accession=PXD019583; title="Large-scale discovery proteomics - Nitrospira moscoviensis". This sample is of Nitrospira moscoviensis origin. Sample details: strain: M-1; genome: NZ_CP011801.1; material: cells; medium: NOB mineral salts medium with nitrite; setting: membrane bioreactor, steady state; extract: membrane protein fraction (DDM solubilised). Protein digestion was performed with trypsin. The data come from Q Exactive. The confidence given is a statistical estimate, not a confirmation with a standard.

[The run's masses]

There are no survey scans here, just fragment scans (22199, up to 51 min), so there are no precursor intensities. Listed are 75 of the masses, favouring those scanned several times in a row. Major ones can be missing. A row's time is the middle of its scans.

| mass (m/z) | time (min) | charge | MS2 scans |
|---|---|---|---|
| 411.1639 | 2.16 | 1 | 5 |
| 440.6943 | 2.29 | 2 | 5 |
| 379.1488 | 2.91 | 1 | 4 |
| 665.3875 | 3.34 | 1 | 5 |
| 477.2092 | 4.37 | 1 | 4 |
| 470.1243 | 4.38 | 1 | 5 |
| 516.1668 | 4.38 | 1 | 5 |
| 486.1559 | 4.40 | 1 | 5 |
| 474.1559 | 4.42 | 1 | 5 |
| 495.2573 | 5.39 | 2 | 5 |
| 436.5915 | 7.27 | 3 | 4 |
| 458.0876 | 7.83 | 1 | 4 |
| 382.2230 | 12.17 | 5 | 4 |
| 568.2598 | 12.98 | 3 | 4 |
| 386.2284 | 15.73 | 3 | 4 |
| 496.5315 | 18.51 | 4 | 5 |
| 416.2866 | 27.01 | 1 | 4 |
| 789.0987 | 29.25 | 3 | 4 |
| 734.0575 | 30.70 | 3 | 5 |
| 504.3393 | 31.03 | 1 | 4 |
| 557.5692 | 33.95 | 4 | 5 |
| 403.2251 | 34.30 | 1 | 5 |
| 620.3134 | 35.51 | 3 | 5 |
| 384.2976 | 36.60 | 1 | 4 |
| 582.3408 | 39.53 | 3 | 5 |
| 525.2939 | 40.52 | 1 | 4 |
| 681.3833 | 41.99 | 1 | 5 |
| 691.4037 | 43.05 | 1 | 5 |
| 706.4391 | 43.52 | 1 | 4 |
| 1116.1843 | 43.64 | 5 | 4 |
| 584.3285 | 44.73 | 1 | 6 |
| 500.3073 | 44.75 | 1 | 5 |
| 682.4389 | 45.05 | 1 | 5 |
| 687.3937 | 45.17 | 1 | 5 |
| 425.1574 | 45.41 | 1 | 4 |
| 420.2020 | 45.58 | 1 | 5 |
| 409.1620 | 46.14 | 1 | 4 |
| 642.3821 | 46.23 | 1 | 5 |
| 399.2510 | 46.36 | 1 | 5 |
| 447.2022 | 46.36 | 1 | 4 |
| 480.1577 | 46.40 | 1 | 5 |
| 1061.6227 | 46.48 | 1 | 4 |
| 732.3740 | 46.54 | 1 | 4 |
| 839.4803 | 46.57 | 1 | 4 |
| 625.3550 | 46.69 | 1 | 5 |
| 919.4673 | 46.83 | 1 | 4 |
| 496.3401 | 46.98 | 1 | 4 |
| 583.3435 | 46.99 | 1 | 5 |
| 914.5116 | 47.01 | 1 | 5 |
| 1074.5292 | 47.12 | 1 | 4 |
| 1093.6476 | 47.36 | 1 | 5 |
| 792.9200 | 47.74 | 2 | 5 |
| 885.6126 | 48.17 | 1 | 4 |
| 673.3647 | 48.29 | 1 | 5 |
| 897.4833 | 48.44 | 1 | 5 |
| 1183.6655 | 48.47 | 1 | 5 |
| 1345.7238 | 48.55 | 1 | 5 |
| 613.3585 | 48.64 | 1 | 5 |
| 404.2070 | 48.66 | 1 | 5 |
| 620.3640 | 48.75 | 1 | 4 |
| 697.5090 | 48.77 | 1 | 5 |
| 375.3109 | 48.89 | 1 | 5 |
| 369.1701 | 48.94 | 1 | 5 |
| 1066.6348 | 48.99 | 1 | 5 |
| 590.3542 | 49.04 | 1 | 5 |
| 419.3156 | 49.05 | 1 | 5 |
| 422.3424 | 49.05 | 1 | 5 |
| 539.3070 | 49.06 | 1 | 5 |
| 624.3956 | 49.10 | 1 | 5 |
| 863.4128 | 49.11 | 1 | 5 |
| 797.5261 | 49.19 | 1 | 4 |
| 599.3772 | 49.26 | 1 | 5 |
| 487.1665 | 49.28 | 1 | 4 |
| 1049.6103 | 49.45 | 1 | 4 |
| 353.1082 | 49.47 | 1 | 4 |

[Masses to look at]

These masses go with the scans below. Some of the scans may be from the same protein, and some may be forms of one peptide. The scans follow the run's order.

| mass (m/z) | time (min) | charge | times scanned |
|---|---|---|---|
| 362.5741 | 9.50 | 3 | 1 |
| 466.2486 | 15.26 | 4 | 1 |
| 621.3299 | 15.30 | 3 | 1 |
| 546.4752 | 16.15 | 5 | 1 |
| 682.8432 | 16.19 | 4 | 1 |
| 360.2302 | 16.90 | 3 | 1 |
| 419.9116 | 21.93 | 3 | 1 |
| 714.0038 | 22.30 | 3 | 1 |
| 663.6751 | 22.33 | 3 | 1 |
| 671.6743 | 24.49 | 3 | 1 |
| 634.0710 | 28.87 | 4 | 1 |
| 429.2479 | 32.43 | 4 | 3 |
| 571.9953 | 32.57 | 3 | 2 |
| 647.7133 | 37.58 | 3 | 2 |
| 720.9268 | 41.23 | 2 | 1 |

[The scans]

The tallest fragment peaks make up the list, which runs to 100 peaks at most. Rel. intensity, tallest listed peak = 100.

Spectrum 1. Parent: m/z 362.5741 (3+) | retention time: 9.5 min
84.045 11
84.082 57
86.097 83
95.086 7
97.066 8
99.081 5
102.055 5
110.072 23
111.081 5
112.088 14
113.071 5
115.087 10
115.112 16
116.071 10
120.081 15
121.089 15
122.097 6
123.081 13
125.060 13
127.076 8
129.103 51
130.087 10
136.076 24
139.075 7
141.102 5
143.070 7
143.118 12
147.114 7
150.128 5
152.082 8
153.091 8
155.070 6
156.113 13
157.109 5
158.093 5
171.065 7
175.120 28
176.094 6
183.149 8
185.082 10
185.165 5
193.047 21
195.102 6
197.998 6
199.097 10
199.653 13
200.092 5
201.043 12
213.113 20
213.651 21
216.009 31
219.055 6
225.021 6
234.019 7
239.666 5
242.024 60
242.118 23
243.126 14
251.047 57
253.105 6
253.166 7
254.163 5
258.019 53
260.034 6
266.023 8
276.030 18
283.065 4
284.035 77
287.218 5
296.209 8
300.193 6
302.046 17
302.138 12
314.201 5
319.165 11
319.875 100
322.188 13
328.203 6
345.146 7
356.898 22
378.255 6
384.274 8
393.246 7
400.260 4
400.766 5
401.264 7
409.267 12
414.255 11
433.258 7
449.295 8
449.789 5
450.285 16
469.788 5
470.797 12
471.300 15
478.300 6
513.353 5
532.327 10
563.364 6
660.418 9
Interpretation: LRRPIFRK
Probability: 98%
Lower-ranked matches: n/a
From: S-adenosylmethionine synthase (metK, A0A0K2G880)
Marked peaks: 147.114 -> y1, 450.285 -> y3, 563.364 -> y4, 660.418 -> y5, 213.651 -> b3++, 129.103 -> y1-H2O, 130.087 -> y1-NH3, 433.258 -> y3-NH3, 478.300 -> y7-NH3++, 253.166 -> b2-NH3, 409.267 -> b3-NH3, 356.898 -> p-NH3+++, 84.082 -> imm(K-NH3), 86.097 -> imm(L/I), 112.088 -> imm(R-NH3), 120.081 -> imm(F)

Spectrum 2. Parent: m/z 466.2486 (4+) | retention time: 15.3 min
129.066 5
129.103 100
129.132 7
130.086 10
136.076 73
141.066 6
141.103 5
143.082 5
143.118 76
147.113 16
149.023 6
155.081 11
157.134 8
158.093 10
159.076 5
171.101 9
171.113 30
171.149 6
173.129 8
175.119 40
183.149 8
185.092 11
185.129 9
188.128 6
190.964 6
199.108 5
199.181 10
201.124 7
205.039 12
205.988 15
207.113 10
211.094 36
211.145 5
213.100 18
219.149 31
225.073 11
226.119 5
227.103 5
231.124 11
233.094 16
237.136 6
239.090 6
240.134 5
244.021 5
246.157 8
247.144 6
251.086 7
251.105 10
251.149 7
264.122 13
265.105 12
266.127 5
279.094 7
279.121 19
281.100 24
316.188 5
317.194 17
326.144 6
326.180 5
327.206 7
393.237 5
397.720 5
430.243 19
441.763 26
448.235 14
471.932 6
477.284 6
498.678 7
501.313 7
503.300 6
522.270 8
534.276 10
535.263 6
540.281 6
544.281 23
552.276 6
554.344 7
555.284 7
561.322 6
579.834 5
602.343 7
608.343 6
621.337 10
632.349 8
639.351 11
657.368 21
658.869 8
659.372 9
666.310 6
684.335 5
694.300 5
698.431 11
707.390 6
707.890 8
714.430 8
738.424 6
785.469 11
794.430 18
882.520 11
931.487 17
Interpretation: GLYDPTGVKHHINPTGR
Probability: 99%
Lower-ranked matches: n/a
From: S-adenosylmethionine synthase (metK, A0A0K2G880)
Marked peaks: 175.119 -> y1, 430.243 -> y4, 544.281 -> y5, 657.368 -> y6, 794.430 -> y7, 397.720 -> y7++, 579.834 -> y10++, 608.343 -> y11++, 658.869 -> y12++, 707.390 -> y13++, 471.932 -> y13+++, 171.113 -> b2, 931.487 -> b9, 158.093 -> y1-NH3, 207.113 -> y4-NH3++, 639.351 -> y6-H2O, 143.118 -> a2, 136.076 -> imm(Y), 659.372 -> y12++ isotope, 707.890 -> y13++ isotope

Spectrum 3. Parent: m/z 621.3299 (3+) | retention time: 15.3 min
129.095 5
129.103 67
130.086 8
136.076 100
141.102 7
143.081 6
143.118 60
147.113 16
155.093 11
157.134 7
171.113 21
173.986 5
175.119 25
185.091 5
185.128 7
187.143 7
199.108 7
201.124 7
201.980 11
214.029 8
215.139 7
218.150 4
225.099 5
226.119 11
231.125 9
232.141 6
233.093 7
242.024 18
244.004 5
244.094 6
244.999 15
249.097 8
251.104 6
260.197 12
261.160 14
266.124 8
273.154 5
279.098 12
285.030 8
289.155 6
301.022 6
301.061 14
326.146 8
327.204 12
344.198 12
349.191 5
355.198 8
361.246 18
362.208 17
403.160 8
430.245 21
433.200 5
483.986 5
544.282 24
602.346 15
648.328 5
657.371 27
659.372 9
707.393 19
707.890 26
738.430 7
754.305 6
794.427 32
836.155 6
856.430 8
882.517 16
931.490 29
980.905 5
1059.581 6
The same neutral mass as scan 2, in a different charge state and at about the same time. The peaks in common include scan 2's b2, b9, y1, y4, y5, y6, y7 and y13++.
Interpretation: GLYDPTGVKHHINPTGR
Probability: 99%
Lower-ranked matches: n/a
From: S-adenosylmethionine synthase (metK, A0A0K2G880)
Marked peaks: 175.119 -> y1, 232.141 -> y2, 430.245 -> y4, 544.282 -> y5, 657.371 -> y6, 794.427 -> y7, 1059.581 -> y9, 707.393 -> y13++, 171.113 -> b2, 931.490 -> b9, 143.118 -> a2, 355.198 -> int. PTGV, 136.076 -> imm(Y), 707.890 -> y13++ isotope

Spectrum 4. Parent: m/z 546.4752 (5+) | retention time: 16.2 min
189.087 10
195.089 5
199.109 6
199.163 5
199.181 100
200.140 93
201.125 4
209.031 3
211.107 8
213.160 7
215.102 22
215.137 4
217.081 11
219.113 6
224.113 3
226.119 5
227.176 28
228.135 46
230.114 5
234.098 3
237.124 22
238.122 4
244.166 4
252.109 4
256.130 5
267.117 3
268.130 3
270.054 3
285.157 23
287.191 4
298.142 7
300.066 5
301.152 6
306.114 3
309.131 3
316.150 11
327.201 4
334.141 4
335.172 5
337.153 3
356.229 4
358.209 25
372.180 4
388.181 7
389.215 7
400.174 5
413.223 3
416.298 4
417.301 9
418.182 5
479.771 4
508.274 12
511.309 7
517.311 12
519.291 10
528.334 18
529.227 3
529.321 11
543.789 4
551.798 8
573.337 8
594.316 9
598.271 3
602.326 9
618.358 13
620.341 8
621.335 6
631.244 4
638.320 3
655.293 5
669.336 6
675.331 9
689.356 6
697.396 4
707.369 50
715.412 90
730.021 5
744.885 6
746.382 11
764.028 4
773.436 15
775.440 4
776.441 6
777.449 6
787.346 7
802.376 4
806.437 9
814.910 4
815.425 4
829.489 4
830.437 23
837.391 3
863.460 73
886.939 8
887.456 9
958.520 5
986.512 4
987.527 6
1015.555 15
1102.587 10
Interpretation: IIVDTYGGHGSHGGGAFSGKDPTKVDR
Probability: 99%
Lower-ranked matches: n/a
From: S-adenosylmethionine synthase (metK, A0A0K2G880)
Marked peaks: 389.215 -> y3, 517.311 -> y4, 618.358 -> y5, 715.412 -> y6, 358.209 -> y6++, 830.437 -> y7, 479.771 -> y8++, 1015.555 -> y9, 1102.587 -> y10, 551.798 -> y10++, 689.356 -> y13++, 746.382 -> y15++, 814.910 -> y16++, 886.939 -> y18++, 675.331 -> y21+++, 227.176 -> b2, 697.396 -> y6-H2O, 199.181 -> a2, 252.109 -> int. GGH, 298.142 -> int. VDT-H2O, 301.152 -> int. GKD, 309.131 -> int. GGHG, 316.150 -> int. VDT, 327.201 -> int. PTK, 388.181 -> int. SGKD

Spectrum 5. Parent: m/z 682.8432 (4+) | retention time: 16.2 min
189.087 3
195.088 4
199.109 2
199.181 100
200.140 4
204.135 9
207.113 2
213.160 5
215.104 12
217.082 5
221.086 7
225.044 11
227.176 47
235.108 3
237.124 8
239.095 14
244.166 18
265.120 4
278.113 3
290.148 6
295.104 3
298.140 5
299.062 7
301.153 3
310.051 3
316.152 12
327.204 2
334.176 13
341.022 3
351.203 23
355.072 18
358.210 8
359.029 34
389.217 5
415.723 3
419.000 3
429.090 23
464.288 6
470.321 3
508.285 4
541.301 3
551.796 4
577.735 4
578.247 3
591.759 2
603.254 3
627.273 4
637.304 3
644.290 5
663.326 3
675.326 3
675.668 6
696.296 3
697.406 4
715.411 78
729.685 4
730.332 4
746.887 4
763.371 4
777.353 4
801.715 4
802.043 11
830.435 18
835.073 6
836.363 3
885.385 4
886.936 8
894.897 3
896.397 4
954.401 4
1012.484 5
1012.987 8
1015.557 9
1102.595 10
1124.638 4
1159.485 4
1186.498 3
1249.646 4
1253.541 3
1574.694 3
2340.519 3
The same neutral mass as scan 4, in a different charge state and at about the same time. Recurring here: that scan's y6, y6++, y7, y9, y10, y10++, y18++ and y21+++.
Interpretation: IIVDTYGGHGSHGGGAFSGKDPTKVDR
Probability: 99%
Lower-ranked matches: n/a
From: S-adenosylmethionine synthase (metK, A0A0K2G880)
Marked peaks: 290.148 -> y2, 389.217 -> y3, 715.411 -> y6, 358.210 -> y6++, 830.435 -> y7, 415.723 -> y7++, 1015.557 -> y9, 508.285 -> y9++, 1102.595 -> y10, 551.796 -> y10++, 1249.646 -> y11, 886.936 -> y18++, 637.304 -> y19+++, 1012.484 -> y21++, 675.326 -> y21+++, 729.685 -> y22+++, 763.371 -> y23+++, 801.715 -> y24+++, 227.176 -> b2, 697.406 -> y6-H2O, 199.181 -> a2, 189.087 -> int. DT-CO, 195.088 -> int. GH, 199.109 -> int. PT, 207.113 -> int. FS-CO, 213.160 -> int. IV, 215.104 -> int. VD, 217.082 -> int. DT, 235.108 -> int. FS, 237.124 -> int. TY-CO, 265.120 -> int. TY, 278.113 -> int. YGG, 298.140 -> int. VDT-H2O, 301.153 -> int. GKD, 316.152 -> int. VDT, 327.204 -> int. PTK, 541.301 -> int. PTKVD, 802.043 -> y24+++ isotope, 1012.987 -> y21++ isotope

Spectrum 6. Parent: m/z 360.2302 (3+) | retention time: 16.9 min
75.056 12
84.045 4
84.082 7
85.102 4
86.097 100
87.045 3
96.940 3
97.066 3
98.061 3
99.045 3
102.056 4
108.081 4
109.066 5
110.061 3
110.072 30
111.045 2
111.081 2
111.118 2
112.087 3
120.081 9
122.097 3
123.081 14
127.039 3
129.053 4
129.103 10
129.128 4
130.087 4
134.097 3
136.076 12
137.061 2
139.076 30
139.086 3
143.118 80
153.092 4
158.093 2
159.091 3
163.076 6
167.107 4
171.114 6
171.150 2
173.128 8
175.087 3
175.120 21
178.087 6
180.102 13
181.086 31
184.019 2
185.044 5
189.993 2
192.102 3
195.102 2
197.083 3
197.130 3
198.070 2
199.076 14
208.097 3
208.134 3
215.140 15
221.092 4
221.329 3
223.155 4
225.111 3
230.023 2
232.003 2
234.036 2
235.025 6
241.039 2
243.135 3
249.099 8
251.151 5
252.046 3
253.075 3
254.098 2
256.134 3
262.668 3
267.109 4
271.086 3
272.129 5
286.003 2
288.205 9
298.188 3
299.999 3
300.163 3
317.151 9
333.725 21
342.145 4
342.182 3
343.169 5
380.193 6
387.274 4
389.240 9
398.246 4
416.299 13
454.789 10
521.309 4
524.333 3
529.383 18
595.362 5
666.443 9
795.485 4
Interpretation: GIIEHLKLR
Probability: 99%
Lower-ranked matches: n/a
From: S-adenosylmethionine synthase (metK, A0A0K2G880)
Marked peaks: 175.120 -> y1, 288.205 -> y2, 416.299 -> y3, 529.383 -> y4, 666.443 -> y5, 333.725 -> y5++, 795.485 -> y6, 398.246 -> y6++, 454.789 -> y7++, 171.114 -> b2, 158.093 -> y1-NH3, 389.240 -> y6-H2O++, 143.118 -> a2, 215.140 -> int. IE-CO, 223.155 -> int. HL-CO, 243.135 -> int. IE, 249.099 -> int. EH-H2O, 251.151 -> int. HL, 267.109 -> int. EH, 380.193 -> int. IEH, 84.045 -> imm(E-H2O), 84.082 -> imm(K-NH3), 86.097 -> imm(L/I), 102.056 -> imm(E), 110.072 -> imm(H), 112.087 -> imm(R-NH3)

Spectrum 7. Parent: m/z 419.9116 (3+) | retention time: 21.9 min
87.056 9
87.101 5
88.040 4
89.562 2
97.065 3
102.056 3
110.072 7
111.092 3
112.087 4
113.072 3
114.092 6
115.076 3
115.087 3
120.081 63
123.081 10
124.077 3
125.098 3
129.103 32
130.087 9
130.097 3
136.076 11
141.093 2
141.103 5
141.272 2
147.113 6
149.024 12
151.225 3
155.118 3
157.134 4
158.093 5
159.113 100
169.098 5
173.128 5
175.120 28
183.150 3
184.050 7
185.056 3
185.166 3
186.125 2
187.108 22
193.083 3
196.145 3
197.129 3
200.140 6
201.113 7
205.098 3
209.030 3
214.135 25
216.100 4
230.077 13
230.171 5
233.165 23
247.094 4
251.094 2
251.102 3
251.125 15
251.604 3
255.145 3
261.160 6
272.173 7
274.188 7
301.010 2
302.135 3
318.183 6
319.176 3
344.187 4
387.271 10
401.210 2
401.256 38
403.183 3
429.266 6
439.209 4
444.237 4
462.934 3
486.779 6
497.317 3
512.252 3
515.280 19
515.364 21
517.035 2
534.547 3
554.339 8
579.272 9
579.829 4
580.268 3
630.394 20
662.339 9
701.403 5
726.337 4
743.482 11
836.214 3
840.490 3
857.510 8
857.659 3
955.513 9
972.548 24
Interpretation: VSVDNLDKLVR
Probability: 99%
Lower-ranked matches: n/a
From: S-adenosylmethionine synthase (metK, A0A0K2G880)
Marked peaks: 175.120 -> y1, 274.188 -> y2, 387.271 -> y3, 515.364 -> y4, 630.394 -> y5, 743.482 -> y6, 429.266 -> y7++, 972.548 -> y8, 486.779 -> y8++, 579.829 -> y10++, 187.108 -> b2, 401.210 -> b4, 158.093 -> y1-NH3, 840.490 -> y7-NH3, 955.513 -> y8-NH3, 169.098 -> b2-H2O, 726.337 -> b7-NH3, 159.113 -> a2, 302.135 -> int. SVD, 87.056 -> imm(N), 88.040 -> imm(D), 112.087 -> imm(R-NH3)

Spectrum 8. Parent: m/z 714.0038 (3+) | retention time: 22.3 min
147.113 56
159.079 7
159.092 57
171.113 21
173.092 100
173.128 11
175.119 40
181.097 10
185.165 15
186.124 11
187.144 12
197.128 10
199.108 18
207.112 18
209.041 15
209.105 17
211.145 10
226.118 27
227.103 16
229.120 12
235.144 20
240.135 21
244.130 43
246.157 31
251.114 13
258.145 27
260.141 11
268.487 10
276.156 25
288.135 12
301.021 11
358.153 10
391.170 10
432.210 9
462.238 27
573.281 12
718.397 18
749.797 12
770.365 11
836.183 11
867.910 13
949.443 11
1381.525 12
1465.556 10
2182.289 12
Interpretation: TAAYGHFGRNEPEFTWEK
Probability: 90%
Lower-ranked matches: n/a
From: S-adenosylmethionine synthase (metK, A0A0K2G880)
Marked peaks: 147.113 -> y1, 276.156 -> y2, 462.238 -> y3, 770.365 -> y12++, 173.092 -> b2, 244.130 -> b3, 258.145 -> y2-H2O, 226.118 -> b3-H2O, 199.108 -> int. EP-CO, 227.103 -> int. EP, 260.141 -> int. TW-CO, 288.135 -> int. TW, 358.153 -> int. YGH, 159.092 -> imm(W)

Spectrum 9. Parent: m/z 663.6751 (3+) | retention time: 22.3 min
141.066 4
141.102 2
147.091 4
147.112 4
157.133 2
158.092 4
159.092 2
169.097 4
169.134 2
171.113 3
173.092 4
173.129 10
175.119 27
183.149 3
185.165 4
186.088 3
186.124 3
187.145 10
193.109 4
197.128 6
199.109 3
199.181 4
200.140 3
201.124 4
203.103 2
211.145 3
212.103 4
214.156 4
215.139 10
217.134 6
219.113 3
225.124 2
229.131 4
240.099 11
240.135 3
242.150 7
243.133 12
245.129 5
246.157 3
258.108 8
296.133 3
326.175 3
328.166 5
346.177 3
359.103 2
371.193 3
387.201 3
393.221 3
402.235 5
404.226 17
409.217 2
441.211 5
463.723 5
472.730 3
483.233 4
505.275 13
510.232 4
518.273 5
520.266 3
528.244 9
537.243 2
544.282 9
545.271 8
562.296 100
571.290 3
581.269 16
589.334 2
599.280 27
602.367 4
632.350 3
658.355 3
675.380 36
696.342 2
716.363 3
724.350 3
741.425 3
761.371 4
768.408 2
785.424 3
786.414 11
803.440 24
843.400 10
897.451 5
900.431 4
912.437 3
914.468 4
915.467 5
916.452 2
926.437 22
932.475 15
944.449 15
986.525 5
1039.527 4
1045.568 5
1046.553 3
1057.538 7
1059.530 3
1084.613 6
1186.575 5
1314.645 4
Interpretation: TTTHSAPFTLEQIGTGTAR
Probability: 99%
Lower-ranked matches: n/a
From: Putative Carboxymethylenebutenolidase (NITMOv2_2241, A0A0K2GDG4)
Marked peaks: 175.119 -> y1, 246.157 -> y2, 404.226 -> y4, 505.275 -> y5, 562.296 -> y6, 675.380 -> y7, 803.440 -> y8, 932.475 -> y9, 1045.568 -> y10, 203.103 -> b2, 441.211 -> b4, 528.244 -> b5, 599.280 -> b6, 843.400 -> b8, 944.449 -> b9, 472.730 -> b9++, 1057.538 -> b10, 1186.575 -> b11, 1314.645 -> b12, 158.092 -> y1-NH3, 229.131 -> y2-NH3, 387.201 -> y4-NH3, 544.282 -> y6-H2O, 545.271 -> y6-NH3, 658.355 -> y7-NH3, 785.424 -> y8-H2O, 786.414 -> y8-NH3, 393.221 -> y8-H2O++, 914.468 -> y9-H2O, 212.103 -> b4-H2O++, 510.232 -> b5-H2O, 581.269 -> b6-H2O, 926.437 -> b9-H2O, 463.723 -> b9-H2O++, 1039.527 -> b10-H2O, 520.266 -> b10-H2O++, 571.290 -> a6, 916.452 -> a9, 141.102 -> int. AP-CO, 169.097 -> int. AP, 171.113 -> int. IG, 173.092 -> int. TA, 187.145 -> int. TL-CO, 197.128 -> int. TL-H2O, 214.156 -> int. QI-CO, 215.139 -> int. TL, 217.134 -> int. PF-CO, 225.124 -> int. LE-H2O, 240.099 -> int. EQ-H2O, 242.150 -> int. QI, 243.133 -> int. LE, 245.129 -> int. PF, 258.108 -> int. EQ, 328.166 -> int. PFT-H2O, 346.177 -> int. PFT, 371.193 -> int. LEQ, 716.363 -> int. PFTLEQ

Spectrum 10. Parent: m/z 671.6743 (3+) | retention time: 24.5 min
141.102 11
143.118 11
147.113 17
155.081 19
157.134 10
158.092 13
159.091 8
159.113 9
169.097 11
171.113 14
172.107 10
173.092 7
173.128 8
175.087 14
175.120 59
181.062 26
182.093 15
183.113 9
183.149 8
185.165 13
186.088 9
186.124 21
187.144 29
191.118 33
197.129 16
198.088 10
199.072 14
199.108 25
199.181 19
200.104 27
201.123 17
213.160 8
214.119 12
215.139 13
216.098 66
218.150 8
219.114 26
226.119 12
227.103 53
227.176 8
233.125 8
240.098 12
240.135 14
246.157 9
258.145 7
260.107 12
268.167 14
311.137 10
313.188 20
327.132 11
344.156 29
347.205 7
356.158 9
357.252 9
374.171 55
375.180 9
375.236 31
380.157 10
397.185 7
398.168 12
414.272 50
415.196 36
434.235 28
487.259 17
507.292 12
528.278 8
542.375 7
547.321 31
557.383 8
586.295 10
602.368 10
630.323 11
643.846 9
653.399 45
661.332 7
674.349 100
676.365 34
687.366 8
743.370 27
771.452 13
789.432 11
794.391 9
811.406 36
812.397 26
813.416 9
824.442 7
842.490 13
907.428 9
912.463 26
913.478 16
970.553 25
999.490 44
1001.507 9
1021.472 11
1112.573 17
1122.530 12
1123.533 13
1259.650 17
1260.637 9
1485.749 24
Interpretation: SQQAIPEFLSTHPSDVTR
Probability: 99%
Lower-ranked matches: n/a
From: Putative Peptidase M48, Ste24p (NITMOv2_3322, A0A0K2GFH7)
Marked peaks: 175.120 -> y1, 375.236 -> y3, 674.349 -> y6, 811.406 -> y7, 912.463 -> y8, 999.490 -> y9, 1112.573 -> y10, 1259.650 -> y11, 630.323 -> y11++, 1485.749 -> y13, 743.370 -> y13++, 216.098 -> b2, 344.156 -> b3, 415.196 -> b4, 528.278 -> b5, 158.092 -> y1-NH3, 794.391 -> y7-NH3, 198.088 -> b2-H2O, 199.072 -> b2-NH3, 327.132 -> b3-NH3, 397.185 -> b4-H2O, 398.168 -> b4-NH3, 661.332 -> b12-H2O++, 313.188 -> int. QAI, 374.171 -> int. PEF, 487.259 -> int. IPEF

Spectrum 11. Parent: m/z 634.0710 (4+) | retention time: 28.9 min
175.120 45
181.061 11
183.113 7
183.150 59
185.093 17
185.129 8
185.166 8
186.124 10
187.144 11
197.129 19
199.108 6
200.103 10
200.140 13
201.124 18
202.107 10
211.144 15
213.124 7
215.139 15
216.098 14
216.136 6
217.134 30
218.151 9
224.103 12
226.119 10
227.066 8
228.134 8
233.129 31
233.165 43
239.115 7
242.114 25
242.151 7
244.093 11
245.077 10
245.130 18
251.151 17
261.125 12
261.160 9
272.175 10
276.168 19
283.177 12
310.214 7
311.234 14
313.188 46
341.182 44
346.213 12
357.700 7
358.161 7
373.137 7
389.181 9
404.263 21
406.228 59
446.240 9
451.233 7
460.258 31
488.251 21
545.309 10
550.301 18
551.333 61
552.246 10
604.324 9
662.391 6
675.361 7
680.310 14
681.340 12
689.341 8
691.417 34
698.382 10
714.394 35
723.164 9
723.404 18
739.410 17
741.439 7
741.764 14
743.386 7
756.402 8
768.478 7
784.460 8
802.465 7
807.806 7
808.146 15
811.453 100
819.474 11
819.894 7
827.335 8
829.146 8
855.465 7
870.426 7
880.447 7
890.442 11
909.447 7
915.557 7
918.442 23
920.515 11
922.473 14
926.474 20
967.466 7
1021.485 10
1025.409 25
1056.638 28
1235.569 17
Interpretation: FPSGVPIPTHTDQMVDPYFKTR
Probability: 99%
Lower-ranked matches: n/a
From: Putative Carboxymethylenebutenolidase (NITMOv2_2241, A0A0K2GDG4)
Marked peaks: 175.120 -> y1, 276.168 -> y2, 404.263 -> y3, 551.333 -> y4, 714.394 -> y5, 357.700 -> y5++, 811.453 -> y6, 406.228 -> y6++, 926.474 -> y7, 918.442 -> y15++, 245.130 -> b2, 389.181 -> b4, 488.251 -> b5, 698.382 -> b7, 689.341 -> b13++, 909.447 -> y7-NH3, 217.134 -> a2, 460.258 -> a5, 224.103 -> int. PSG-H2O, 242.114 -> int. PSG, 310.214 -> int. VPI, 341.182 -> int. PSGV

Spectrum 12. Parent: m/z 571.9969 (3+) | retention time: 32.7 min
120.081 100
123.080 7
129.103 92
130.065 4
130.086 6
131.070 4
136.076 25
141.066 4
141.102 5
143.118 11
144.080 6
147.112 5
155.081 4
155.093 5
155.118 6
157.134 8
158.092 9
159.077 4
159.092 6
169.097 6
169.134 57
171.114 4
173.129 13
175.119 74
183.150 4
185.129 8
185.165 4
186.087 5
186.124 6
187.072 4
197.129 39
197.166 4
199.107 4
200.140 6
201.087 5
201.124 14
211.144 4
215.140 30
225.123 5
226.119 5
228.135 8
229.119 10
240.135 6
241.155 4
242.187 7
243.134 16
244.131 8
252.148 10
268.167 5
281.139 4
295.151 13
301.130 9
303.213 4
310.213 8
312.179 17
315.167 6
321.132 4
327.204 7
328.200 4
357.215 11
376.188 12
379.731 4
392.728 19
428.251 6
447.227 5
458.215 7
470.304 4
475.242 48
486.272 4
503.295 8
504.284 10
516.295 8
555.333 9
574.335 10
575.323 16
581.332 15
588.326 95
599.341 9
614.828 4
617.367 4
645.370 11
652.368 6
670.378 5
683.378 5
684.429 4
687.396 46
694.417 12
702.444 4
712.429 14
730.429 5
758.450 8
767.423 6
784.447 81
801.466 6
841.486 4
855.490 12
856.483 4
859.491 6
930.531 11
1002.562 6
Interpretation: ELLKDLFAPVLYHR
Probability: 99%
Lower-ranked matches: n/a
From: Putative Carboxymethylenebutenolidase (NITMOv2_2241, A0A0K2GDG4)
Marked peaks: 175.119 -> y1, 312.179 -> y2, 475.242 -> y3, 588.326 -> y4, 687.396 -> y5, 784.447 -> y6, 392.728 -> y6++, 855.490 -> y7, 428.251 -> y7++, 1002.562 -> y8, 243.134 -> b2, 599.341 -> b5, 712.429 -> b6, 859.491 -> b7, 930.531 -> b8, 158.092 -> y1-NH3, 295.151 -> y2-NH3, 458.215 -> y3-NH3, 767.423 -> y6-NH3, 225.123 -> b2-H2O, 581.332 -> b5-H2O, 694.417 -> b6-H2O, 841.486 -> b7-H2O, 215.140 -> a2, 684.429 -> a6, 141.102 -> int. AP-CO, 169.097 -> int. AP, 169.134 -> int. PV-CO, 197.129 -> int. PV, 201.124 -> int. DL-CO, 229.119 -> int. DL, 242.187 -> int. LK, 244.131 -> int. KD, 268.167 -> int. APV, 301.130 -> int. YH, 310.213 -> int. PVL, 357.215 -> int. LKD, 376.188 -> int. DLF, 447.227 -> int. DLFA, 504.284 -> int. KDLF, 120.081 -> imm(F), 136.076 -> imm(Y)

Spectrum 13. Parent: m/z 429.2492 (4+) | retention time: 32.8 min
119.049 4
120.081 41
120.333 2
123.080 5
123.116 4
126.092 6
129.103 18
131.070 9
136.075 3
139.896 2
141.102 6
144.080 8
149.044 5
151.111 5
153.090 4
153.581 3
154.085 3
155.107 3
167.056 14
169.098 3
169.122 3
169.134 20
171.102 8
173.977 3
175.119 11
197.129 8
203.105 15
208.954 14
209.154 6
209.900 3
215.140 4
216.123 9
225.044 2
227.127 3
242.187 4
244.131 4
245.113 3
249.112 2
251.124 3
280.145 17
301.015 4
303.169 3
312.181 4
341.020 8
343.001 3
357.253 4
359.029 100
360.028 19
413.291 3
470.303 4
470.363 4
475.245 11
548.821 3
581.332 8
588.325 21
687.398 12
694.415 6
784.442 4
Same neutral mass as scan 12, at another charge and at about the same time. The peaks in common include that scan's y1, y2, y3, y4, y5 and y6.
Interpretation: ELLKDLFAPVLYHR
Probability: 90%
Lower-ranked matches: n/a
From: Putative Carboxymethylenebutenolidase (NITMOv2_2241, A0A0K2GDG4)
Marked peaks: 175.119 -> y1, 312.181 -> y2, 475.245 -> y3, 588.325 -> y4, 687.398 -> y5, 784.442 -> y6, 581.332 -> b5-H2O, 694.415 -> b6-H2O, 215.140 -> a2, 120.081 -> imm(F), 136.075 -> imm(Y)

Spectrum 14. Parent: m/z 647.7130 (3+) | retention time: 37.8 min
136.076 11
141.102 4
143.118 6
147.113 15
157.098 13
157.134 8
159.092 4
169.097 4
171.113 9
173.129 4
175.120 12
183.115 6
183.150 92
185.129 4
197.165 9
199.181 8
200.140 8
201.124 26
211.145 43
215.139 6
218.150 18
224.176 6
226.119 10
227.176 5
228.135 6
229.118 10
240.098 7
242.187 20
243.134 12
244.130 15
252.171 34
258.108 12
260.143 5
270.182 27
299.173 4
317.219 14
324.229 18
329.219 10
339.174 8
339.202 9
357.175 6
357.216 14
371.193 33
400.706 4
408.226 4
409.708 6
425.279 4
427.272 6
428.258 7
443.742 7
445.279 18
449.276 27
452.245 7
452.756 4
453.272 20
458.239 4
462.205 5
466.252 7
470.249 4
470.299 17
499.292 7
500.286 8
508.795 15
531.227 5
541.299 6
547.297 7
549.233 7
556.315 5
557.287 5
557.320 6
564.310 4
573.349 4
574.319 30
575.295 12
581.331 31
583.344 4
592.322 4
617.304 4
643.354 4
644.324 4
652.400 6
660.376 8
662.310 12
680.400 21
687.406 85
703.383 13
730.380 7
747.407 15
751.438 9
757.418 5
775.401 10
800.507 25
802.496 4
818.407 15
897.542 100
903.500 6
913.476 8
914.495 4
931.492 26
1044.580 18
Interpretation: no reliable match

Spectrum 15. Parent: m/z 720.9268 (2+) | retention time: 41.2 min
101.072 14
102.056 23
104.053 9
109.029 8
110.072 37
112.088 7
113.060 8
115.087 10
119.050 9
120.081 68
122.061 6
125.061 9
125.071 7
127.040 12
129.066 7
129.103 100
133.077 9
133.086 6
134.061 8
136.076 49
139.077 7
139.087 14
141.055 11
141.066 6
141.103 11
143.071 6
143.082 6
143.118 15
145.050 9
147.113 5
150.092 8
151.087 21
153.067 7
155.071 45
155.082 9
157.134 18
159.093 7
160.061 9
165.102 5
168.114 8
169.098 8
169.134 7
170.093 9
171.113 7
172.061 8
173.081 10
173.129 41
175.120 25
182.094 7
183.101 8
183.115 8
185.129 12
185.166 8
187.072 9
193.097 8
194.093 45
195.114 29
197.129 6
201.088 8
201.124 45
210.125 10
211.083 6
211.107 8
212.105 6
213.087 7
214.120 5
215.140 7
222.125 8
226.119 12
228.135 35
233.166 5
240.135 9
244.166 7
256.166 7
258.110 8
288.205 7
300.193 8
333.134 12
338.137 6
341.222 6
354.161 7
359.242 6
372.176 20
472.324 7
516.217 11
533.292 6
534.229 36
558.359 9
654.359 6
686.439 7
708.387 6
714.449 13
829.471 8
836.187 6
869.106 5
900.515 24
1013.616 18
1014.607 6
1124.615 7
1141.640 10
Interpretation: SIVQIADEILARL
Probability: 99%
Lower-ranked matches: n/a
From: Shikimate kinase (aroK, A0A0K2G759)
Marked peaks: 288.205 -> y2, 359.242 -> y3, 472.324 -> y4, 714.449 -> y6, 829.471 -> y7, 900.515 -> y8, 1013.616 -> y9, 1141.640 -> y10, 201.124 -> b2, 300.193 -> b3, 1124.615 -> y10-NH3, 183.115 -> b2-H2O, 173.129 -> a2, 101.072 -> imm(Q), 102.056 -> imm(E), 112.088 -> imm(R-NH3)

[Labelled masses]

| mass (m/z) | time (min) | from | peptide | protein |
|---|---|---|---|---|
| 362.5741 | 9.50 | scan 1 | LRRPIFRK | metK |
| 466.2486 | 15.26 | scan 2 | GLYDPTGVKHHINPTGR | metK |
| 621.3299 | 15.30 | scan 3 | GLYDPTGVKHHINPTGR | metK |
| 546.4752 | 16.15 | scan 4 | IIVDTYGGHGSHGGGAFSGKDPTKVDR | metK |
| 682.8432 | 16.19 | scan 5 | IIVDTYGGHGSHGGGAFSGKDPTKVDR | metK |
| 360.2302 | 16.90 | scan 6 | GIIEHLKLR | metK |
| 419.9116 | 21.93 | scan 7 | VSVDNLDKLVR | metK |
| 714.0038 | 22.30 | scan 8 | TAAYGHFGRNEPEFTWEK | metK |
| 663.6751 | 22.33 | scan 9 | TTTHSAPFTLEQIGTGTAR | Putative Carboxymethylenebutenolidase (A0A0K2GDG4) |
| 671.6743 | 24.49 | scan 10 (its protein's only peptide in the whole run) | SQQAIPEFLSTHPSDVTR | Putative Peptidase M48, Ste24p (A0A0K2GFH7) (rests on one peptide) |
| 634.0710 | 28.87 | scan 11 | FPSGVPIPTHTDQMVDPYFKTR | Putative Carboxymethylenebutenolidase (A0A0K2GDG4) |
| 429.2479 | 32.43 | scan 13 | ELLKDLFAPVLYHR | Putative Carboxymethylenebutenolidase (A0A0K2GDG4) |
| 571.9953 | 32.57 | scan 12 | ELLKDLFAPVLYHR | Putative Carboxymethylenebutenolidase (A0A0K2GDG4) |
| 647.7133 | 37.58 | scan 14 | unknown | - |
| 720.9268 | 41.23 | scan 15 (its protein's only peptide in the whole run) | SIVQIADEILARL | aroK (rests on one peptide) |

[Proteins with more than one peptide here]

- Scans 1, 2, 3, 4, 5, 6, 7 and 8: 6 peptides of S-adenosylmethionine synthase (metK, A0A0K2G880). These scans cover residues 211-227, 244-270, 318-328 and 337-369 of its 382 residues.
- Scans 9, 11, 12 and 13: 3 peptides of Putative Carboxymethylenebutenolidase (NITMOv2_2241, A0A0K2GDG4). These scans cover residues 2-42 and 183-196 of its 266 residues.